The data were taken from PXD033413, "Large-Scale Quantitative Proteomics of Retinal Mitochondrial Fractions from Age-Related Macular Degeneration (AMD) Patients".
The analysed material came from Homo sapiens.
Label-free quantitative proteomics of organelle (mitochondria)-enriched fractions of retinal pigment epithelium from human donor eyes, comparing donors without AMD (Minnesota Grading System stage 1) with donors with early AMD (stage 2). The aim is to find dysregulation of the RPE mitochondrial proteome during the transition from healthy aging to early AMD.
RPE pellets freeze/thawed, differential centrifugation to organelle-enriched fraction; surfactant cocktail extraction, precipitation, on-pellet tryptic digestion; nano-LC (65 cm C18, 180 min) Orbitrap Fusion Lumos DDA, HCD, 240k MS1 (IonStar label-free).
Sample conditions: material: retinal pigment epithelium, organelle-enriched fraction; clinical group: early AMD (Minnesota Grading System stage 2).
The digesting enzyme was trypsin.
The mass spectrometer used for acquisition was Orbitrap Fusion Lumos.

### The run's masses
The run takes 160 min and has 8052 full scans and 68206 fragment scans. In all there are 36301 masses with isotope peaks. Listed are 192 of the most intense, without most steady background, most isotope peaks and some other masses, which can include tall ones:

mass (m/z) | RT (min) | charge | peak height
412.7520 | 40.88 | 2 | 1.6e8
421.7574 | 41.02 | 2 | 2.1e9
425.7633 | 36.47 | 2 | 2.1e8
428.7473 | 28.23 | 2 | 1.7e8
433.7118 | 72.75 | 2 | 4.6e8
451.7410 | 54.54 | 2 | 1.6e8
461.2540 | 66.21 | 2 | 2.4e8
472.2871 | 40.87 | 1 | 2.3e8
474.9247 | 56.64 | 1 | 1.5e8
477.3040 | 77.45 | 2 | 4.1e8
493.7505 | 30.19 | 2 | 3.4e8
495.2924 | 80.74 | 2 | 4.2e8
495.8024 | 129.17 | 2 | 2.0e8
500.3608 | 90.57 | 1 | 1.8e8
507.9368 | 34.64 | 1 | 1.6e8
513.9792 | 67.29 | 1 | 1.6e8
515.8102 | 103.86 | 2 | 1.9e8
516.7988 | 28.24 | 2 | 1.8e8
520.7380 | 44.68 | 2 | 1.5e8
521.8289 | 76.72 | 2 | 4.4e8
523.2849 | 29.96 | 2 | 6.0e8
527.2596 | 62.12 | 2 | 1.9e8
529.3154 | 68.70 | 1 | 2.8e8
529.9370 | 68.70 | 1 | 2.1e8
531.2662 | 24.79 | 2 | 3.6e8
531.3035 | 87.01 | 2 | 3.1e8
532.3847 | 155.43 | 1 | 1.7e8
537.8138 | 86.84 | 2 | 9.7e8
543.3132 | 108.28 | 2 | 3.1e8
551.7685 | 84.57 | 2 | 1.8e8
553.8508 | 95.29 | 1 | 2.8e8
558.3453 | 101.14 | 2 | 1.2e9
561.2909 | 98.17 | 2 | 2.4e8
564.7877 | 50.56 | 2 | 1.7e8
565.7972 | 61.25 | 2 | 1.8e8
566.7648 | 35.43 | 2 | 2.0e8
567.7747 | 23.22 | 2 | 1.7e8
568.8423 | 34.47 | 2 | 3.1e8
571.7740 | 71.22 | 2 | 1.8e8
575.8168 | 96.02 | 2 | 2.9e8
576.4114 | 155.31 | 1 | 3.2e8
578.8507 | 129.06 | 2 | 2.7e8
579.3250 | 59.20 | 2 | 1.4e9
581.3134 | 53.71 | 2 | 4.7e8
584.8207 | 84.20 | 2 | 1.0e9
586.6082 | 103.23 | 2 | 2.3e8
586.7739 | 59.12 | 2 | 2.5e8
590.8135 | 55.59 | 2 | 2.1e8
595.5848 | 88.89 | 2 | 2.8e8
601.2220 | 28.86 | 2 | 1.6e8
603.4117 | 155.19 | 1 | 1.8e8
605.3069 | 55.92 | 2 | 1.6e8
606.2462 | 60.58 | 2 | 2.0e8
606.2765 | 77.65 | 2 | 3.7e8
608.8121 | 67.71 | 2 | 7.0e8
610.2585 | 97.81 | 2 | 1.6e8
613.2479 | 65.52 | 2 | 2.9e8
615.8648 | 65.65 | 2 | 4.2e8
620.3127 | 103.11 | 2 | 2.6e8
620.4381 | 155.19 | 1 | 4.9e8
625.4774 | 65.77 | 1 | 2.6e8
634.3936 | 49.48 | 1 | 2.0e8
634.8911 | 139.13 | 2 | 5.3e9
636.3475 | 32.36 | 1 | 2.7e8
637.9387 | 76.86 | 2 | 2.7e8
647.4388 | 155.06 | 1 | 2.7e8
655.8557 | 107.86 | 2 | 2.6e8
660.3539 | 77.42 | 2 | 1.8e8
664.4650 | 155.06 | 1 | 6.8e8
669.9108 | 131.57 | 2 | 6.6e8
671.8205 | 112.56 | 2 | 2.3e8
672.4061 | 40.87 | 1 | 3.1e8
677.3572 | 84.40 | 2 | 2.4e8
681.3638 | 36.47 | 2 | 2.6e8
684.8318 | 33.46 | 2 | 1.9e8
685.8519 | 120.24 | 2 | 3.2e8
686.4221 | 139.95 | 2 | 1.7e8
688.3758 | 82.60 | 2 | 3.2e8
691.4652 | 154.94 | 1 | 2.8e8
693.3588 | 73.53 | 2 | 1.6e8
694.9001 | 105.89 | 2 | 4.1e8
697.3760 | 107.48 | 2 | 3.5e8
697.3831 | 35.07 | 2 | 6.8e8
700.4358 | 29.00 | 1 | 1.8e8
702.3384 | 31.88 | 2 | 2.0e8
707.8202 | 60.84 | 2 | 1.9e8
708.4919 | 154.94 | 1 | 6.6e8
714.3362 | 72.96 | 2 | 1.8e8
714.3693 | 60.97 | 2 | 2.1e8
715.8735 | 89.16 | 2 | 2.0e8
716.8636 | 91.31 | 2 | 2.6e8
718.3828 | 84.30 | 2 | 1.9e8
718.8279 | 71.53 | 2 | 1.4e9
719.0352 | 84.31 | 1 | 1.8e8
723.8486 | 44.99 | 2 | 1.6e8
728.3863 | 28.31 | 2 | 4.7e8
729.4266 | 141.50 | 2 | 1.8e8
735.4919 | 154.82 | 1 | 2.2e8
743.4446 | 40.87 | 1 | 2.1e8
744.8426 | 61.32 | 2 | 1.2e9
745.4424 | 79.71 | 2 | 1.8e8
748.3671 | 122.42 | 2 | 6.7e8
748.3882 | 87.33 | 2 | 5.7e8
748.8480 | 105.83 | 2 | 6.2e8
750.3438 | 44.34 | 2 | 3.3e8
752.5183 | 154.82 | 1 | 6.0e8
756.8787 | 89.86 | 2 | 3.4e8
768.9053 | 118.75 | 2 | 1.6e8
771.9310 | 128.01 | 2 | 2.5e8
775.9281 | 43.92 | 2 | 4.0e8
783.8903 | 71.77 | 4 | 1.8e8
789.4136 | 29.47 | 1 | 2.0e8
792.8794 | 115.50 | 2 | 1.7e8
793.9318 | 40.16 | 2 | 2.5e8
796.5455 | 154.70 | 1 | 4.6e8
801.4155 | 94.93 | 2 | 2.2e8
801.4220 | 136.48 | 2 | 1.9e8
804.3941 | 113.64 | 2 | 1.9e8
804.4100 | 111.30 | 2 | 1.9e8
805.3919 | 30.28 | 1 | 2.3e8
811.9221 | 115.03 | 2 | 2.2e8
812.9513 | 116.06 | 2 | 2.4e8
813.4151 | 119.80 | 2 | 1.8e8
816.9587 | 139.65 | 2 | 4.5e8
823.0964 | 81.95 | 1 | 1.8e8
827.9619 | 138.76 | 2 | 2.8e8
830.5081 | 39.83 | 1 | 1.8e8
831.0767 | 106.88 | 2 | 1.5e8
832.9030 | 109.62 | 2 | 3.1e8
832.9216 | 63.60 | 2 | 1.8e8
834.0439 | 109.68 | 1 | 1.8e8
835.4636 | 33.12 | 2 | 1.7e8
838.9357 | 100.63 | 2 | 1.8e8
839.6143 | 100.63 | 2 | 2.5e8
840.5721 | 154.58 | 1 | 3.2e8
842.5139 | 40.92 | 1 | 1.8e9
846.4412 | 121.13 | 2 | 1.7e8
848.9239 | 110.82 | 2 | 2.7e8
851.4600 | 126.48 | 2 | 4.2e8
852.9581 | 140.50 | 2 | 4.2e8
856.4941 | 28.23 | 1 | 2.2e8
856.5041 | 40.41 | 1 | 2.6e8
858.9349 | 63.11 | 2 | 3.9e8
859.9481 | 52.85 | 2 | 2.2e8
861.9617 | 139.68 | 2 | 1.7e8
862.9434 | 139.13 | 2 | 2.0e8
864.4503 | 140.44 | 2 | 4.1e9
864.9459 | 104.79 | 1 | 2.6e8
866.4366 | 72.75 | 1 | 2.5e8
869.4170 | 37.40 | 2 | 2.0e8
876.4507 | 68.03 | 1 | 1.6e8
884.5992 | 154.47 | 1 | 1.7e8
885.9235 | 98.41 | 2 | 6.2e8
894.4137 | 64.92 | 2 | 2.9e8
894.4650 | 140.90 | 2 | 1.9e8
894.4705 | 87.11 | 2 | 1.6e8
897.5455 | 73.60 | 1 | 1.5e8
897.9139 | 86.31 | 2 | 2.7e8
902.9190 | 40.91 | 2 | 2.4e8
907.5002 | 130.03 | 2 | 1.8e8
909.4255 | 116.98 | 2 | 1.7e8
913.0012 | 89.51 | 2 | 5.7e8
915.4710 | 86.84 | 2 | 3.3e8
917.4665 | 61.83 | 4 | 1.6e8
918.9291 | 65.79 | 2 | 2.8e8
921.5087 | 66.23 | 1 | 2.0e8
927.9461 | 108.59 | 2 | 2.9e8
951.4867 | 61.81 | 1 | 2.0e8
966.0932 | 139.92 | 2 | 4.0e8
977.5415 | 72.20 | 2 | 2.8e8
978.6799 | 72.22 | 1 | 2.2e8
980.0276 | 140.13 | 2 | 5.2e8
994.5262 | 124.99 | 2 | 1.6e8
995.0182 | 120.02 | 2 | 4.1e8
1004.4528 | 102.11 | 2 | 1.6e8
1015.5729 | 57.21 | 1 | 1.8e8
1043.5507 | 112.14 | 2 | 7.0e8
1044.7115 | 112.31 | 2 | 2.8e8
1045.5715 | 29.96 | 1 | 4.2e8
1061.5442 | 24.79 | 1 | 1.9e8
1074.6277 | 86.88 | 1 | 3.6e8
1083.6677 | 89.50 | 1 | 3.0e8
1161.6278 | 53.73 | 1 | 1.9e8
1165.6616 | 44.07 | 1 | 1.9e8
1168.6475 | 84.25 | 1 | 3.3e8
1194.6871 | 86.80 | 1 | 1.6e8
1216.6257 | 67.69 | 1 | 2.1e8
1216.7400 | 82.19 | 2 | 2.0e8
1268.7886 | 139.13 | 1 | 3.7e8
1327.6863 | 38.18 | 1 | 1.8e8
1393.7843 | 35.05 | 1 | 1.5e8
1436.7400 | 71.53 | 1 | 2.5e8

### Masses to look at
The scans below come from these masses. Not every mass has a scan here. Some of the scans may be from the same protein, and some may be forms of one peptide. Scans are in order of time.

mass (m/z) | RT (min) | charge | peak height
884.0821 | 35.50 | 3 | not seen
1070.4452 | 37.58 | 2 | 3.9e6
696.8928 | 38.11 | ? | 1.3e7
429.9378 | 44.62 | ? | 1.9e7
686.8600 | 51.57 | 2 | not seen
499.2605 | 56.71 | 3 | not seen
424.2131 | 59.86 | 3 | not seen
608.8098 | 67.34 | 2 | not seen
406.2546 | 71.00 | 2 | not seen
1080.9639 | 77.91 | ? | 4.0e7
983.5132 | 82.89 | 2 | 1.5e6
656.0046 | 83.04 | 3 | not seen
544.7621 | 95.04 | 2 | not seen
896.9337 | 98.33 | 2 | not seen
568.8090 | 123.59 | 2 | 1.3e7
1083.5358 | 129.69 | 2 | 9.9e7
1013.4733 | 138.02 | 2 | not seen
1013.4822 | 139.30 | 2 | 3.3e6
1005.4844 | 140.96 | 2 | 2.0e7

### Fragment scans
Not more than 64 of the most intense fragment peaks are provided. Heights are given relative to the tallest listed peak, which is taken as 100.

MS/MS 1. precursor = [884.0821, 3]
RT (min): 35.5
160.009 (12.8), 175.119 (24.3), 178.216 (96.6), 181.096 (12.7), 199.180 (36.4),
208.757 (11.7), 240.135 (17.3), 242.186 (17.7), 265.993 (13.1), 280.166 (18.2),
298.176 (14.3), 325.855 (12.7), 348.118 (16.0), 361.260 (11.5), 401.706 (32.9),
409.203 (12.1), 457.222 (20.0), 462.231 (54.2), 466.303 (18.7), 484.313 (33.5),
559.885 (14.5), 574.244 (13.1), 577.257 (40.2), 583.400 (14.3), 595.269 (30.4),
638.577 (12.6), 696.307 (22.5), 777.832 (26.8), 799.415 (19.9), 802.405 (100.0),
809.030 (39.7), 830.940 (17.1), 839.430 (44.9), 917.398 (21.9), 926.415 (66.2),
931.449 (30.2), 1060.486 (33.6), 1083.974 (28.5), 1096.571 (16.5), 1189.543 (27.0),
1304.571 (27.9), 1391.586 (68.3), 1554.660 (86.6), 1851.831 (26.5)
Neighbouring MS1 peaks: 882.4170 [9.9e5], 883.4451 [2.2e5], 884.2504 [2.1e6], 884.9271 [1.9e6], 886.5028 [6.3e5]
Assignment: LLKEGEEPTVYSDEEEPKDESAR, almost certain
Peak labels: 175.12 -> y1, 462.23 -> y4, 577.26 -> y5, 802.41 -> y7, 401.71 -> y7^2, 931.45 -> y8, 1060.49 -> y9, 1189.54 -> y10, 595.27 -> y10^2, 1304.57 -> y11, 1391.59 -> y12, 696.31 -> y12^2, 1554.66 -> y13, 777.83 -> y13^2, 1851.83 -> y16, 926.42 -> y16^2, 1083.97 -> y19^2, 484.31 -> b4, 799.42 -> b7, 1096.57 -> b10, 457.22 -> y8-H2O^2, 917.40 -> y16-H2O^2, 466.30 -> b4-H2O, 199.18 -> a2, 242.19 -> internal LK, 280.17 -> internal PTV-H2O, 298.18 -> internal PTV

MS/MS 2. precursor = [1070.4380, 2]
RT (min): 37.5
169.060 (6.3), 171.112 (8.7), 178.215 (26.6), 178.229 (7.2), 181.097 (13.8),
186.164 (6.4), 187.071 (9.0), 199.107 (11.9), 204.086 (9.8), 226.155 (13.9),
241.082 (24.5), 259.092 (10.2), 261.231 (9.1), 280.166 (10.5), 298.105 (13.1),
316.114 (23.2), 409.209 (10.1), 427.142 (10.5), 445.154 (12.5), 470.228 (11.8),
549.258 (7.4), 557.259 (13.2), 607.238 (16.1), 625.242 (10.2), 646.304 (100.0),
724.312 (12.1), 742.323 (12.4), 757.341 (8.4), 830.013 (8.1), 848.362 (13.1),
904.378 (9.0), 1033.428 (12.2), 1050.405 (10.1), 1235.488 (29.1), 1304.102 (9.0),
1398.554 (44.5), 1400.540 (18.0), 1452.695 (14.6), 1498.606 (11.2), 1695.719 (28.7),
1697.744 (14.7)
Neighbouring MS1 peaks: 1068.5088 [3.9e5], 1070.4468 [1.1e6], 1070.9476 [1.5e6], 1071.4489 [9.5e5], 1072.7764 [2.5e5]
Assignment: EGEEPTVYSDEEEPKDESA, almost certain
Peak labels: 646.30 -> y6, 904.38 -> y8, 1033.43 -> y9, 1235.49 -> y11, 1398.55 -> y12, 1695.72 -> y15, 848.36 -> y15^2, 187.07 -> b2, 316.11 -> b3, 445.15 -> b4, 742.32 -> b7, 757.34 -> y7-H2O, 169.06 -> b2-H2O, 298.11 -> b3-H2O, 427.14 -> b4-H2O, 625.24 -> b6-H2O, 724.31 -> b7-H2O, 171.11 -> internal PT-CO, 181.10 -> internal PT-H2O, 199.11 -> internal PT, 226.16 -> internal PK, 241.08 -> internal EE-H2O, 259.09 -> internal EE, 557.26 -> internal PKDES

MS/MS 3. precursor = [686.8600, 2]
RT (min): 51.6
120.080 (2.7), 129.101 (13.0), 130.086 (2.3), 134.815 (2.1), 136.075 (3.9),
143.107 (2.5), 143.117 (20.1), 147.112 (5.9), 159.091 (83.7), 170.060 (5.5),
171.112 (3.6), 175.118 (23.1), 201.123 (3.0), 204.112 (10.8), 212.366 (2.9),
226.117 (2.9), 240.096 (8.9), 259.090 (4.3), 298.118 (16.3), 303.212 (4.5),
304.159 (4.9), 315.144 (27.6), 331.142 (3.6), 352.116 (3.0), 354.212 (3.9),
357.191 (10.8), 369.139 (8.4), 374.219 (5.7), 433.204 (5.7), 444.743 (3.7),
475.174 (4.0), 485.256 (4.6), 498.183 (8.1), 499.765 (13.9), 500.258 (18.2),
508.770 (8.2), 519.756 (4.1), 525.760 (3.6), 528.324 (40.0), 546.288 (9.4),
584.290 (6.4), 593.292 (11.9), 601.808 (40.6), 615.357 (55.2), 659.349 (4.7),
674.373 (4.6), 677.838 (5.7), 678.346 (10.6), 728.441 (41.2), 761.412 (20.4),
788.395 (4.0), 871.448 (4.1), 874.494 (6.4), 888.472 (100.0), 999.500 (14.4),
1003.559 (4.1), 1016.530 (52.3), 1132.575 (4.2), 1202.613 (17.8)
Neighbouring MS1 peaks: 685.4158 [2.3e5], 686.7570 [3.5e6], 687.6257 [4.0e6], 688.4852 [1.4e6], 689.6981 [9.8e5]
Assignment: GIWQC[+57.0215]LSPQKR, almost certain
Peak labels: 175.12 -> y1, 303.21 -> y2, 528.32 -> y4, 615.36 -> y5, 728.44 -> y6, 888.47 -> y7, 444.74 -> y7^2, 1016.53 -> y8, 508.77 -> y8^2, 1202.61 -> y9, 601.81 -> y9^2, 171.11 -> b2, 357.19 -> b3, 485.26 -> b4, 871.45 -> y7-NH3, 999.50 -> y8-NH3, 499.77 -> y8-H2O^2, 500.26 -> y8-NH3^2, 593.29 -> y9-NH3^2, 143.12 -> a2, 678.35 -> p-NH3^2, 201.12 -> internal LS, 226.12 -> internal PQ, 315.14 -> internal WQ, 354.21 -> internal PQK, 475.17 -> internal WQC[+57.0215], 159.09 -> imm. W

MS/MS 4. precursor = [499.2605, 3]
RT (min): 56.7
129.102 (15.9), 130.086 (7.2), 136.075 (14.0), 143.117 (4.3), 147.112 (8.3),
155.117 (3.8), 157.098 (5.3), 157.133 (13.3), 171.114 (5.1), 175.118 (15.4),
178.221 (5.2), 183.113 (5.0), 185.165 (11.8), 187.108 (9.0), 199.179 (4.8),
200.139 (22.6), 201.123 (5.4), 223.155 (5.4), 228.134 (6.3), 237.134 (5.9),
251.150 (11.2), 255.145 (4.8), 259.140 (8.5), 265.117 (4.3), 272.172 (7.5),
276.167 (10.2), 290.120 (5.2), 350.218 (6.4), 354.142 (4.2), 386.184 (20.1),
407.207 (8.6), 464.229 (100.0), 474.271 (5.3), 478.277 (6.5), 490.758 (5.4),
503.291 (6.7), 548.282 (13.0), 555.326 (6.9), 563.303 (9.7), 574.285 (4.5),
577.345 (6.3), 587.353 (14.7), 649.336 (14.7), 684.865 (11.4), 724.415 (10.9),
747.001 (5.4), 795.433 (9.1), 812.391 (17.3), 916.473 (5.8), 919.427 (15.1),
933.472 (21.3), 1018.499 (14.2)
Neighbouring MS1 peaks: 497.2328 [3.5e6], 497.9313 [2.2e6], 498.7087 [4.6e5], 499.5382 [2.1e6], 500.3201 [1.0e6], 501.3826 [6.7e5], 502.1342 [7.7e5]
Assignment: NLLHVTD[-18.0106]TGVGMTR, about even; NLLHVT[-18.0106]DTGVGMTR, less likely; NLLHVTDT[-18.0106]GVGMTR, less likely
Positional isomers that this scan does not fully resolve.
Peak labels, taking the likeliest candidate: 175.12 -> y1, 276.17 -> y2, 407.21 -> y3, 464.23 -> y4, 563.30 -> y5, 919.43 -> y9, 1018.50 -> y10, 228.13 -> b2, 478.28 -> b4, 577.35 -> b5, 933.47 -> b9, 259.14 -> y2-NH3, 200.14 -> a2, 129.10 -> internal GV-CO, 157.10 -> internal GV, 183.11 -> internal VT-H2O, 201.12 -> internal VT, 223.16 -> internal LH-CO, 237.13 -> internal HV, 251.15 -> internal LH, 350.22 -> internal LHV

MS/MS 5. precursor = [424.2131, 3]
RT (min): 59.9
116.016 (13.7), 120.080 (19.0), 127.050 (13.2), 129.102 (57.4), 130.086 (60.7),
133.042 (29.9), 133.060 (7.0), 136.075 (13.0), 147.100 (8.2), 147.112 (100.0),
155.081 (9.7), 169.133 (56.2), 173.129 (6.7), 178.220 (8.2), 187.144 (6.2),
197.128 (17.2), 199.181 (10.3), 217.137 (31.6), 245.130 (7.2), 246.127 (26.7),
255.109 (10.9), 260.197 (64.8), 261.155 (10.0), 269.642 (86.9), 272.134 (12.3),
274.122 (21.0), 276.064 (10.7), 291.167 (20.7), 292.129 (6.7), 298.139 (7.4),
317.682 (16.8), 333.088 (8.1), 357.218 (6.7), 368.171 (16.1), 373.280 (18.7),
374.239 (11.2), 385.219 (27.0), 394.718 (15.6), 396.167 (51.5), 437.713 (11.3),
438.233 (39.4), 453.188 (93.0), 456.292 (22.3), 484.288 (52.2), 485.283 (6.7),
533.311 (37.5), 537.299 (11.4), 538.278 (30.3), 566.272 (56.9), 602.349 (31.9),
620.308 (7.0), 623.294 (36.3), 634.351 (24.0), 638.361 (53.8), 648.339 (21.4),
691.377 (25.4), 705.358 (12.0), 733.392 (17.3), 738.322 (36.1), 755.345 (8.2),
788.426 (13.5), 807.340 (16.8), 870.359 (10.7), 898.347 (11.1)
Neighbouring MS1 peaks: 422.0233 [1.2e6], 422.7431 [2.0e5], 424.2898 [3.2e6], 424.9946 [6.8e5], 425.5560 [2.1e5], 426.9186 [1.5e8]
Assignment: [-18.0106]-EFHGLGDC[+57.0215]IIK, more likely than not
Peak labels: 147.11 -> y1, 260.20 -> y2, 373.28 -> y3, 187.14 -> y3^2, 533.31 -> y4, 648.34 -> y5, 705.36 -> y6, 438.23 -> y8^2, 396.17 -> b3, 453.19 -> b4, 566.27 -> b5, 623.29 -> b6, 738.32 -> b7, 898.35 -> b8, 129.10 -> y1-H2O, 130.09 -> y1-NH3, 368.17 -> a3, 538.28 -> a5, 870.36 -> a8, 246.13 -> internal C[+57.0215]I-CO, 274.12 -> internal C[+57.0215]I, 276.06 -> internal DC[+57.0215], 333.09 -> internal GDC[+57.0215], 120.08 -> imm. F, 133.04 -> imm. C(cam)

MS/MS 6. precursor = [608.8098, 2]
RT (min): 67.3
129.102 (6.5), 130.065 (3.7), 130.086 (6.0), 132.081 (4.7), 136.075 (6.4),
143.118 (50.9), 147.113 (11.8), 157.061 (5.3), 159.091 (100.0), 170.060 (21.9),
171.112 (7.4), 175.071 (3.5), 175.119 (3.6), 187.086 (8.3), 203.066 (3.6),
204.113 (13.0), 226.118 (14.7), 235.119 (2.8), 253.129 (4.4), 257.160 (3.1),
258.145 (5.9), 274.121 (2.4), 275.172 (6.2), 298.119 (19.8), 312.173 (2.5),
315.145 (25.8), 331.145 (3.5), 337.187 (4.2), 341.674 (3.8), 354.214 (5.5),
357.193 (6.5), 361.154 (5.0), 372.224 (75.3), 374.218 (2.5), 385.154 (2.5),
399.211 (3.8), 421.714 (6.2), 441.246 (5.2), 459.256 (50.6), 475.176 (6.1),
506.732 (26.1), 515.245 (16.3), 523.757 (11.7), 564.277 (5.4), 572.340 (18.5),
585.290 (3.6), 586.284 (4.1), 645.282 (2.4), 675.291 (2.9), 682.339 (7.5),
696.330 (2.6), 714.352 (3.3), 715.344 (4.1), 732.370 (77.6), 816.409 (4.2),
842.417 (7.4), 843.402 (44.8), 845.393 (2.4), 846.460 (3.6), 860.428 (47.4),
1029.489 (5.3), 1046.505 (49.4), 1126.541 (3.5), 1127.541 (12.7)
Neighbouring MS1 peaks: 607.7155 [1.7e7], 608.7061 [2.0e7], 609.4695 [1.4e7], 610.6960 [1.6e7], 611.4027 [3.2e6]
Relative to scan 3, the neutral mass is about 156.10 Da lighter. The peaks in common include scan 3's b2 and b3. Moved by the same mass: that scan's y2 to 147.11 (y1 here), y4 to 372.22 (y3 here), y5 to 459.26 (y4 here), y6 to 572.34 (y5 here), y7 to 732.37 (y6 here).
Assignment: GIWQC[+57.0215]LSPQK, almost certain
Peak labels: 147.11 -> y1, 275.17 -> y2, 372.22 -> y3, 459.26 -> y4, 572.34 -> y5, 732.37 -> y6, 860.43 -> y7, 1046.51 -> y8, 523.76 -> y8^2, 171.11 -> b2, 357.19 -> b3, 645.28 -> b5, 845.39 -> b7, 129.10 -> y1-H2O, 130.09 -> y1-NH3, 257.16 -> y2-H2O, 258.15 -> y2-NH3, 354.21 -> y3-H2O, 441.25 -> y4-H2O, 714.35 -> y6-H2O, 715.34 -> y6-NH3, 842.42 -> y7-H2O, 843.40 -> y7-NH3, 421.71 -> y7-H2O^2, 1029.49 -> y8-NH3, 515.25 -> y8-NH3^2, 143.12 -> a2, 226.12 -> internal PQ, 274.12 -> internal C[+57.0215]L, 315.15 -> internal WQ, 361.15 -> internal C[+57.0215]LS, 475.18 -> internal WQC[+57.0215], 159.09 -> imm. W

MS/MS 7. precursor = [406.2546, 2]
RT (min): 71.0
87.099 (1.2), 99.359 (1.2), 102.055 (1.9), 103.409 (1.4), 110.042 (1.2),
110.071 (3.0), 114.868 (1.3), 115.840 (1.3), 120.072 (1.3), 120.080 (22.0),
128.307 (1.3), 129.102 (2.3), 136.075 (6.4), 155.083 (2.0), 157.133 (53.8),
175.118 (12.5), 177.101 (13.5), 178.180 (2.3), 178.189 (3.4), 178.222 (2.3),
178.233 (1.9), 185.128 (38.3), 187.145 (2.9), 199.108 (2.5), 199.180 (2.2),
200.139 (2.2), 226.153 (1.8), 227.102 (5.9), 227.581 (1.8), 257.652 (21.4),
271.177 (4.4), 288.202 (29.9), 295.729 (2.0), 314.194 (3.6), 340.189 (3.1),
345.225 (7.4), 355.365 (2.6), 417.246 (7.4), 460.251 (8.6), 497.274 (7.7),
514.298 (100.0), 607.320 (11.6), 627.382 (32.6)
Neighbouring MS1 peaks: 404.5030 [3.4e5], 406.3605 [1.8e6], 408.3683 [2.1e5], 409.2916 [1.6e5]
Assignment: ALLPELR, about even; AIIPELR, about even
Mass alone cannot separate the I and L versions.
Peak labels, taking the likeliest candidate: 175.12 -> y1, 288.20 -> y2, 417.25 -> y3, 514.30 -> y4, 257.65 -> y4^2, 627.38 -> y5, 314.19 -> y5^2, 185.13 -> b2, 271.18 -> y2-NH3, 497.27 -> y4-NH3, 157.13 -> a2, 199.11 -> internal PE-CO, 227.10 -> internal PE, 340.19 -> internal LPE, 102.06 -> imm. E

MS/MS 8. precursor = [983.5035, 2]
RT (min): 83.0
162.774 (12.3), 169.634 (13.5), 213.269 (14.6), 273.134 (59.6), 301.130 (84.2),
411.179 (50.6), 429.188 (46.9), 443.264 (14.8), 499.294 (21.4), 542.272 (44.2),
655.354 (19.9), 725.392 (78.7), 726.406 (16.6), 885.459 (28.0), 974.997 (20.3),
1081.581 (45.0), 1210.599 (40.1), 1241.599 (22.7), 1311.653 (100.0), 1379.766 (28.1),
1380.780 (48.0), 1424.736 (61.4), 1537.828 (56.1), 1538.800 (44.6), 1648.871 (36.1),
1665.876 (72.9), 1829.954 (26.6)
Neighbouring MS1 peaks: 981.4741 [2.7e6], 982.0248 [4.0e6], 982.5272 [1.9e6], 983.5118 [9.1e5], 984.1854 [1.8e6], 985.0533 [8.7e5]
Assignment: HYQLLTEENIPENPLR, almost certain
Peak labels: 499.29 -> y4, 725.39 -> y6, 1210.60 -> y10, 1311.65 -> y11, 1424.74 -> y12, 1537.83 -> y13, 1665.88 -> y14, 301.13 -> b2, 429.19 -> b3, 542.27 -> b4, 655.35 -> b5, 885.46 -> b7, 1241.60 -> b10, 1648.87 -> y14-NH3, 411.18 -> b3-H2O, 273.13 -> a2, 975.00 -> p-NH3^2

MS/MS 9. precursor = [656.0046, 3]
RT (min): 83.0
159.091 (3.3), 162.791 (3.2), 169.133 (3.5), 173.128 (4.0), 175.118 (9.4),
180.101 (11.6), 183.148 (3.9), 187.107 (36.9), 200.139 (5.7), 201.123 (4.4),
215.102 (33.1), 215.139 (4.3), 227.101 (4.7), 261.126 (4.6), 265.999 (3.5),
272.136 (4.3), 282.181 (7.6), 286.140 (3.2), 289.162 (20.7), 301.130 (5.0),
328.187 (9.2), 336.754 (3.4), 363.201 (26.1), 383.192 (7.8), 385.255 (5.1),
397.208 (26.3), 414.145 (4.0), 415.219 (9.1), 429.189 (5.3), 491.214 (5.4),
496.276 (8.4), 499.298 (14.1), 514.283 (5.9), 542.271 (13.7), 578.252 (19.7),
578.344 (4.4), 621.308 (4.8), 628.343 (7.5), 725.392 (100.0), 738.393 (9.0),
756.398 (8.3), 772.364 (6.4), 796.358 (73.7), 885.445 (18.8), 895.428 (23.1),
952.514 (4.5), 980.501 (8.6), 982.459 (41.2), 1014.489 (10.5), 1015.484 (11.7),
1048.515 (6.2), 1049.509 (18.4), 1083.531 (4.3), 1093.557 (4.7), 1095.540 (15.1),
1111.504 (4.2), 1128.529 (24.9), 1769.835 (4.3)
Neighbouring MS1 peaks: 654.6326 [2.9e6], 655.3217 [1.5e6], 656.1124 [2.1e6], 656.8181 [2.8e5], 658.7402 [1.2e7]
The same neutral mass as scan 8, at another charge and at about the same time. Recurring here: that scan's b2, b3, b4, b7, y4 and y6.
Assignment: HYQLLTEENIPENPLR, almost certain
Peak labels: 175.12 -> y1, 385.26 -> y3, 499.30 -> y4, 628.34 -> y5, 725.39 -> y6, 363.20 -> y6^2, 952.51 -> y8, 301.13 -> b2, 429.19 -> b3, 542.27 -> b4, 756.40 -> b6, 885.45 -> b7, 1014.49 -> b8, 1128.53 -> b9, 621.31 -> b10^2, 738.39 -> b6-H2O, 1111.50 -> b9-NH3, 1015.48 -> b8 iso1

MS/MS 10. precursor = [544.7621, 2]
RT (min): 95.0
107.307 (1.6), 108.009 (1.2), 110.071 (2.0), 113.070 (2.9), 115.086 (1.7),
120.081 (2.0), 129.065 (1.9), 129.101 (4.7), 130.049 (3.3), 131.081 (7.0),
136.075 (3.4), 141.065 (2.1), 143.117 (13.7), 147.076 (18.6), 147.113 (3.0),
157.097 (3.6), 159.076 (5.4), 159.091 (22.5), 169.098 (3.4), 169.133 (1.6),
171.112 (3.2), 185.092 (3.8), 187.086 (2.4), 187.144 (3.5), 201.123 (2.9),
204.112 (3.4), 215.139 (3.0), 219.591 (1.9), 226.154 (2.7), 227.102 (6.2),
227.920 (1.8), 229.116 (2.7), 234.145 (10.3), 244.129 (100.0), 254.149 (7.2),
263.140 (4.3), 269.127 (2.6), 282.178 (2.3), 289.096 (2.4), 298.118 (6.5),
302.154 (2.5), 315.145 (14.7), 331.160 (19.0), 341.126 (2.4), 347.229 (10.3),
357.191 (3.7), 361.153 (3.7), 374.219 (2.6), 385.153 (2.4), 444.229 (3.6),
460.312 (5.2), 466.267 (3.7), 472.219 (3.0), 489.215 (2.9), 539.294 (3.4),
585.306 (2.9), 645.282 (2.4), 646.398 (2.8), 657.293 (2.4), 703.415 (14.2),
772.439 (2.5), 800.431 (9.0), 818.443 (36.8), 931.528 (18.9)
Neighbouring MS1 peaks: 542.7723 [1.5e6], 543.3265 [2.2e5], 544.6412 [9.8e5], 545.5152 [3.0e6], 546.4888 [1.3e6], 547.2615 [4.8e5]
Against scan 6, this peptide measures about 128.10 Da lighter. Recurring here: scan 6's b2, b3 and b5. Moved by the same mass: scan 6's y2 to 147.08 (y1 here), y3 to 244.13 (y2 here), y4 to 331.16 (y3 here).
Assignment: GIWQC[+57.0215]LSPQ, almost certain
Peak labels: 147.08 -> y1, 244.13 -> y2, 331.16 -> y3, 171.11 -> b2, 357.19 -> b3, 645.28 -> b5, 129.07 -> y1-H2O, 130.05 -> y1-NH3, 227.10 -> y2-NH3, 143.12 -> a2, 157.10 -> internal SP-CO, 185.09 -> internal SP, 201.12 -> internal LS, 289.10 -> internal QC[+57.0215], 315.15 -> internal WQ, 361.15 -> internal C[+57.0215]LS, 489.22 -> internal QC[+57.0215]LS, 159.09 -> imm. W

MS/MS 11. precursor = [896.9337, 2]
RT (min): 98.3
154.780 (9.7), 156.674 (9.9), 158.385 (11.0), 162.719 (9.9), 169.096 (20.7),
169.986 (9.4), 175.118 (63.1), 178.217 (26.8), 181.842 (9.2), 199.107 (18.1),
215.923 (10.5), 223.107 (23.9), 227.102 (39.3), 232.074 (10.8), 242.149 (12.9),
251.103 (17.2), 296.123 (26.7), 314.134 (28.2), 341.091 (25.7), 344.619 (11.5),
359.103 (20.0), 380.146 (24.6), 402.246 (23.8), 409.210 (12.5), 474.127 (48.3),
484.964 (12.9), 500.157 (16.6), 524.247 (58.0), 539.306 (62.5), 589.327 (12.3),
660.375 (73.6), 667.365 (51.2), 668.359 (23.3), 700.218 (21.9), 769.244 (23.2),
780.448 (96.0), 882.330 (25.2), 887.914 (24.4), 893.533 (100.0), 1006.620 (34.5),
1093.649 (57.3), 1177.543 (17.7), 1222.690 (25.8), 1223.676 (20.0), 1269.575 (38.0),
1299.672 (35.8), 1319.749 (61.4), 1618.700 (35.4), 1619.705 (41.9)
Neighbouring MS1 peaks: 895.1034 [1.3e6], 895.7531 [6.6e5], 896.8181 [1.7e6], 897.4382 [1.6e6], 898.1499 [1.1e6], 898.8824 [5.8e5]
Assignment: C[+57.0215]SQ[-17.0265]DPESLLLQHNLR, more likely than not
Peak labels: 175.12 -> y1, 402.25 -> y3, 539.31 -> y4, 667.37 -> y5, 780.45 -> y6, 893.53 -> y7, 1006.62 -> y8, 1093.65 -> y9, 1222.69 -> y10, 1319.75 -> y11, 660.38 -> y11^2, 359.10 -> b3, 474.13 -> b4, 700.22 -> b6, 341.09 -> b3-H2O, 769.24 -> b7-H2O, 882.33 -> b8-H2O, 199.11 -> internal PE-CO, 227.10 -> internal PE, 242.15 -> internal LQ, 296.12 -> internal PES-H2O, 314.13 -> internal PES

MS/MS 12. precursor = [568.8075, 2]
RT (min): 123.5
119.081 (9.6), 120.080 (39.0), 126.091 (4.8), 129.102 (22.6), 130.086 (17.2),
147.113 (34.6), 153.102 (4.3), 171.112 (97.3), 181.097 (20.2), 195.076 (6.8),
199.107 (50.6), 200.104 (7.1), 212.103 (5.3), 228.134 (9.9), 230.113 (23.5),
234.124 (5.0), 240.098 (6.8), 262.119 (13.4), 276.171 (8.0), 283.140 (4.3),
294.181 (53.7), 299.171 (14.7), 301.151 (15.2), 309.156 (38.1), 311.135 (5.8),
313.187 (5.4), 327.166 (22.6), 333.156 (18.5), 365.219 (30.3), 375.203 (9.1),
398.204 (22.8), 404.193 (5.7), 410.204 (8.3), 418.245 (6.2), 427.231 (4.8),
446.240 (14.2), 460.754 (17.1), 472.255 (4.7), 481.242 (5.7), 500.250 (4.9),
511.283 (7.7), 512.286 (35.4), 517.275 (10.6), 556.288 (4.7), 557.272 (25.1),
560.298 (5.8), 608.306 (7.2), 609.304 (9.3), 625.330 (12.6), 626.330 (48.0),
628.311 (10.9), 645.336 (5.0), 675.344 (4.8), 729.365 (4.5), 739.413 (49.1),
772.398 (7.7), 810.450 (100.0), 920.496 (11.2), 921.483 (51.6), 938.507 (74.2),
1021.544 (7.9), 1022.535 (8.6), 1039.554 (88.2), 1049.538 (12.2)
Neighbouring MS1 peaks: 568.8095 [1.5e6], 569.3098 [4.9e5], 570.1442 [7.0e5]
Assignment: PTQALNFAFK, almost certain
Peak labels: 147.11 -> y1, 294.18 -> y2, 365.22 -> y3, 512.29 -> y4, 626.33 -> y5, 739.41 -> y6, 810.45 -> y7, 938.51 -> y8, 1039.55 -> y9, 199.11 -> b2, 327.17 -> b3, 398.20 -> b4, 511.28 -> b5, 625.33 -> b6, 772.40 -> b7, 129.10 -> y1-H2O, 130.09 -> y1-NH3, 276.17 -> y2-H2O, 609.30 -> y5-NH3, 921.48 -> y8-NH3, 1021.54 -> y9-H2O, 1022.54 -> y9-NH3, 181.10 -> b2-H2O, 309.16 -> b3-H2O, 608.31 -> b6-NH3, 171.11 -> a2, 299.17 -> a3, 560.30 -> p-NH3^2, 200.10 -> internal QA, 212.10 -> internal TQ-H2O, 228.13 -> internal LN, 230.11 -> internal TQ, 234.12 -> internal NF-CO, 262.12 -> internal NF, 283.14 -> internal TQA-H2O, 301.15 -> internal TQA, 313.19 -> internal QAL, 333.16 -> internal NFA, 375.20 -> internal LNF, 427.23 -> internal QALN, 446.24 -> internal ALNF, 120.08 -> imm. F

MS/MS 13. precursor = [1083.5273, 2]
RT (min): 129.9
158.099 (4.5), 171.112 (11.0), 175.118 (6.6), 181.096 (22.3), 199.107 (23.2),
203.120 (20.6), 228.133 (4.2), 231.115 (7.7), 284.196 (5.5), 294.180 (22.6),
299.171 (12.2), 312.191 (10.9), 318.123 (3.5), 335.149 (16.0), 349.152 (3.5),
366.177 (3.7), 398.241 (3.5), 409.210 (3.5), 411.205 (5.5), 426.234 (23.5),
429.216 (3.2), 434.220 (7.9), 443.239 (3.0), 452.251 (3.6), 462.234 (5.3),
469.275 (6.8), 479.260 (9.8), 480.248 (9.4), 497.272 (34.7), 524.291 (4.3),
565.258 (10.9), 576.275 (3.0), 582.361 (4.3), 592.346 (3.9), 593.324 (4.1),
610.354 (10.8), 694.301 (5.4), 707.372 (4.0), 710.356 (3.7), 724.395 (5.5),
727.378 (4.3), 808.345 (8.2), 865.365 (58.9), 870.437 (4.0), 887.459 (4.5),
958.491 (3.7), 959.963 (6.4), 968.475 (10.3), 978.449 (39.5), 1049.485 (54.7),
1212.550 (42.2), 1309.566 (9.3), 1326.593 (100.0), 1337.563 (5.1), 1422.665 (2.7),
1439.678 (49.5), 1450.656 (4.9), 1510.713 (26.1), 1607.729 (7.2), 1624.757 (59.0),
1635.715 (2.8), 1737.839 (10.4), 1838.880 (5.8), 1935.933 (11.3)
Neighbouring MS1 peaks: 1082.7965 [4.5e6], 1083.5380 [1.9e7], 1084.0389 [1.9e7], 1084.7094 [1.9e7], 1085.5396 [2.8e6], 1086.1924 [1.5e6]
Assignment: MVPTINAINYALGNEMVC[+57.0215]R, almost certain
Peak labels: 175.12 -> y1, 335.15 -> y2, 434.22 -> y3, 565.26 -> y4, 694.30 -> y5, 808.35 -> y6, 865.37 -> y7, 978.45 -> y8, 1049.49 -> y9, 1212.55 -> y10, 1326.59 -> y11, 1439.68 -> y12, 1510.71 -> y13, 1624.76 -> y14, 1737.84 -> y15, 1838.88 -> y16, 1935.93 -> y17, 968.48 -> y17^2, 231.12 -> b2, 429.22 -> b4, 727.38 -> b7, 318.12 -> y2-NH3, 1309.57 -> y11-NH3, 1607.73 -> y14-NH3, 959.96 -> y17-NH3^2, 411.21 -> b4-H2O, 524.29 -> b5-H2O, 710.36 -> b7-NH3, 203.12 -> a2, 171.11 -> internal LG, 181.10 -> internal PT-H2O, 199.11 -> internal PT, 228.13 -> internal IN, 294.18 -> internal PTI-H2O, 299.17 -> internal INA, 312.19 -> internal PTI, 349.15 -> internal NYA, 426.23 -> internal PTIN, 462.23 -> internal AINY, 497.27 -> internal PTINA, 610.35 -> internal PTINAI

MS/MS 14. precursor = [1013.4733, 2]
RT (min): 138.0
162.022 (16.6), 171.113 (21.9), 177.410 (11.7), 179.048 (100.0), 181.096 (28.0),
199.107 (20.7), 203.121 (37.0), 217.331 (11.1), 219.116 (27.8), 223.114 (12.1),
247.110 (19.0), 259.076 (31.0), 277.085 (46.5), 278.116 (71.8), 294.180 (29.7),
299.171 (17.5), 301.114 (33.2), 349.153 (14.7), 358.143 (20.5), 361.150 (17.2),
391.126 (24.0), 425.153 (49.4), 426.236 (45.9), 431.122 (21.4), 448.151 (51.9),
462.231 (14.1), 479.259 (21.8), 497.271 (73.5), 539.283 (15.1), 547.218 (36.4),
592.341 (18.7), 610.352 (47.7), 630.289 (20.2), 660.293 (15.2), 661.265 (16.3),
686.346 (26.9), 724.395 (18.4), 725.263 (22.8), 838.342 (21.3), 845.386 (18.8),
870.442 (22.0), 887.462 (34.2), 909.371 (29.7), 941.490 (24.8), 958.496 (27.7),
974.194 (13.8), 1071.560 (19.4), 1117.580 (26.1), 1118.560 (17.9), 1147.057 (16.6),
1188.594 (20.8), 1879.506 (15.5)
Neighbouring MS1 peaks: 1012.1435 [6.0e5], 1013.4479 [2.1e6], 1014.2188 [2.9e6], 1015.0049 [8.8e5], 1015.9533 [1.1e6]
Compared with scan 13, the neutral mass is about 140.11 Da lighter. Shifted by that mass: scan 13's y4 to 425.15 (y3 here), y7 to 725.26 (y6 here), y8 to 838.34 (y7 here), y9 to 909.37 (y8 here).
Assignment: MVPTINAINYALGNEM[+15.9949]VC[+57.0215], highly likely
Peak labels: 179.05 -> y1, 278.12 -> y2, 425.15 -> y3, 725.26 -> y6, 838.34 -> y7, 909.37 -> y8, 1117.58 -> b10, 1188.59 -> b11, 361.15 -> y3-CH4SO, 845.39 -> y8-CH4SO, 203.12 -> a2, 299.17 -> internal INA, 301.11 -> internal GNE, 391.13 -> internal NEM[+15.9949], 426.24 -> internal PTIN, 448.15 -> internal GNEM[+15.9949], 462.23 -> internal AINY, 497.27 -> internal PTINA, 610.35 -> internal PTINAI

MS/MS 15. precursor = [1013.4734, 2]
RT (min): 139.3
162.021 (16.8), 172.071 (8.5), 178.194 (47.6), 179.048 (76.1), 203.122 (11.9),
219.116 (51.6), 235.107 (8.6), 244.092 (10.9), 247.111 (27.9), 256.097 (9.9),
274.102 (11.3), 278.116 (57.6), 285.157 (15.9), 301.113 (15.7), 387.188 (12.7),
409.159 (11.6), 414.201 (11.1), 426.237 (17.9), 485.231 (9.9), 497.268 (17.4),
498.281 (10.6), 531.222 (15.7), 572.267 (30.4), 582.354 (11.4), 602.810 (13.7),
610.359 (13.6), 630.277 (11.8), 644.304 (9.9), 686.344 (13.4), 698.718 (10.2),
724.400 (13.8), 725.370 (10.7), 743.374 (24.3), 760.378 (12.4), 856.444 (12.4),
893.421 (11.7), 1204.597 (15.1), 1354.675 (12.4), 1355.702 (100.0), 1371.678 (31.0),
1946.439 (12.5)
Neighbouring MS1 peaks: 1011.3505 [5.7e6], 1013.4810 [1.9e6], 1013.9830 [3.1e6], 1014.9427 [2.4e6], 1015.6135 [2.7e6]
Assignment: M[+15.9949]VPTINAINYALGNEMVC[+57.0215], highly likely
Peak labels: 179.05 -> y1, 278.12 -> y2, 409.16 -> y3, 247.11 -> b2, 743.37 -> b7, 856.44 -> b8, 1204.60 -> b11, 725.37 -> b7-H2O, 219.12 -> a2, 285.16 -> internal LGN, 301.11 -> internal GNE, 426.24 -> internal PTIN, 497.27 -> internal PTINA, 610.36 -> internal PTINAI

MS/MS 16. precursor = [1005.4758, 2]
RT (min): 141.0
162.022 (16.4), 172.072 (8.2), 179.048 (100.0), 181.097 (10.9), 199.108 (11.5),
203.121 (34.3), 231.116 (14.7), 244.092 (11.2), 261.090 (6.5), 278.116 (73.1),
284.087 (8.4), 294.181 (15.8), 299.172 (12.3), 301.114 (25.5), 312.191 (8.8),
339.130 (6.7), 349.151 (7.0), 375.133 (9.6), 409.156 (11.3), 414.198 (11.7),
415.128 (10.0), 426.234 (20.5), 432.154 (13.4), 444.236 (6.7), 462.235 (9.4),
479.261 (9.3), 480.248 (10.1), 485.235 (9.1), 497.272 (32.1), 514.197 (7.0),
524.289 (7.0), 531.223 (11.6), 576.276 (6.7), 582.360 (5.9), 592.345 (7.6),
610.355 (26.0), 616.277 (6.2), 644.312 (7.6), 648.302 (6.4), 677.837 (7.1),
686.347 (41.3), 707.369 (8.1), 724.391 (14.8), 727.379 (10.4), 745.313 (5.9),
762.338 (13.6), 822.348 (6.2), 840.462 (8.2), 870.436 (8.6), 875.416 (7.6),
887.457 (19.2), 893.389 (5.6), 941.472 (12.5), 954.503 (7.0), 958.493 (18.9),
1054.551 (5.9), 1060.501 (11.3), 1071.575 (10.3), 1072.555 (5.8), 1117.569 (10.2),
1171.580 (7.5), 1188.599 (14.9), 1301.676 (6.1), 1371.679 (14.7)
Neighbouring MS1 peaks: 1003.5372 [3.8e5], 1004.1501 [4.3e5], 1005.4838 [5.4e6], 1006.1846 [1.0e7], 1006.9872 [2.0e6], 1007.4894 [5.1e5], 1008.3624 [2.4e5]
Compared with scan 14, the neutral mass is about 15.99 Da lighter. Recurring here: that scan's b10, b11, y1 and y2. Moved by the same mass: scan 14's y3 to 409.16, y7 to 822.35, y8 to 893.39.
Assignment: MVPTINAINYALGNEMVC[+57.0215], almost certain
Peak labels: 179.05 -> y1, 278.12 -> y2, 409.16 -> y3, 822.35 -> y7, 893.39 -> y8, 231.12 -> b2, 727.38 -> b7, 840.46 -> b8, 954.50 -> b9, 1117.57 -> b10, 1188.60 -> b11, 524.29 -> b5-H2O, 1171.58 -> b11-NH3, 203.12 -> a2, 294.18 -> internal PTI-H2O, 299.17 -> internal INA, 301.11 -> internal GNE, 312.19 -> internal PTI, 349.15 -> internal NYA, 375.13 -> internal NEM, 414.20 -> internal LGNE, 426.23 -> internal PTIN, 432.15 -> internal GNEM, 462.24 -> internal AINY, 497.27 -> internal PTINA, 610.36 -> internal PTINAI

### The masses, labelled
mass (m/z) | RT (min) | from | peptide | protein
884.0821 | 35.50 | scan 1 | LLKEGEEPTVYSDEEEPKDESAR | PGRMC1
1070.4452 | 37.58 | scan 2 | EGEEPTVYSDEEEPKDESA | PGRMC1
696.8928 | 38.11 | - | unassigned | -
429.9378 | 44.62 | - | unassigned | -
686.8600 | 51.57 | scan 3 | GIWQC[+57.0215]LSPQKR | RGR
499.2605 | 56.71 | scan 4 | NLLHVTD[-18.0106]TGVGMTR (site uncertain) | HSP90B1
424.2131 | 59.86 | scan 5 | [-18.0106]-EFHGLGDC[+57.0215]IIK (uncertain) | SLC25A4, if the peptide is right
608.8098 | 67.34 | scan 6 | GIWQC[+57.0215]LSPQK | RGR
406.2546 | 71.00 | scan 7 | ALLPELR (I or L uncertain) | DNAJC10 (or a close relative)
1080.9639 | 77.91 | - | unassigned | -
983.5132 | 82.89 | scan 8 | HYQLLTEENIPENPLR | STAT2
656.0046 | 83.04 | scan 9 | HYQLLTEENIPENPLR | STAT2
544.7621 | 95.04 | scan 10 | GIWQC[+57.0215]LSPQ | RGR
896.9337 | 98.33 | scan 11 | C[+57.0215]SQ[-17.0265]DPESLLLQHNLR (uncertain) | STAT2, if the peptide is right
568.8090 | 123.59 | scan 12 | PTQALNFAFK | SLC25A4 (or a close relative)
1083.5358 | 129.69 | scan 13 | MVPTINAINYALGNEMVC[+57.0215]R | RGR
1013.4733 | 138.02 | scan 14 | MVPTINAINYALGNEM[+15.9949]VC[+57.0215] | RGR
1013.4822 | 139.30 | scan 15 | M[+15.9949]VPTINAINYALGNEMVC[+57.0215] | RGR
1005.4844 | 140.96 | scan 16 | MVPTINAINYALGNEMVC[+57.0215] | RGR

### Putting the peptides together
- Scans 1 and 2: 2 peptides of Membrane-associated progesterone receptor component 1 (PGRMC1, O00264). These scans cover residues 170-192 of its 195 residues.
- Scans 3, 6, 10, 13, 14, 15 and 16: 5 peptides of RPE-retinal G protein-coupled receptor (RGR, P47804). These scans cover residues 256-285 of its 291 residues.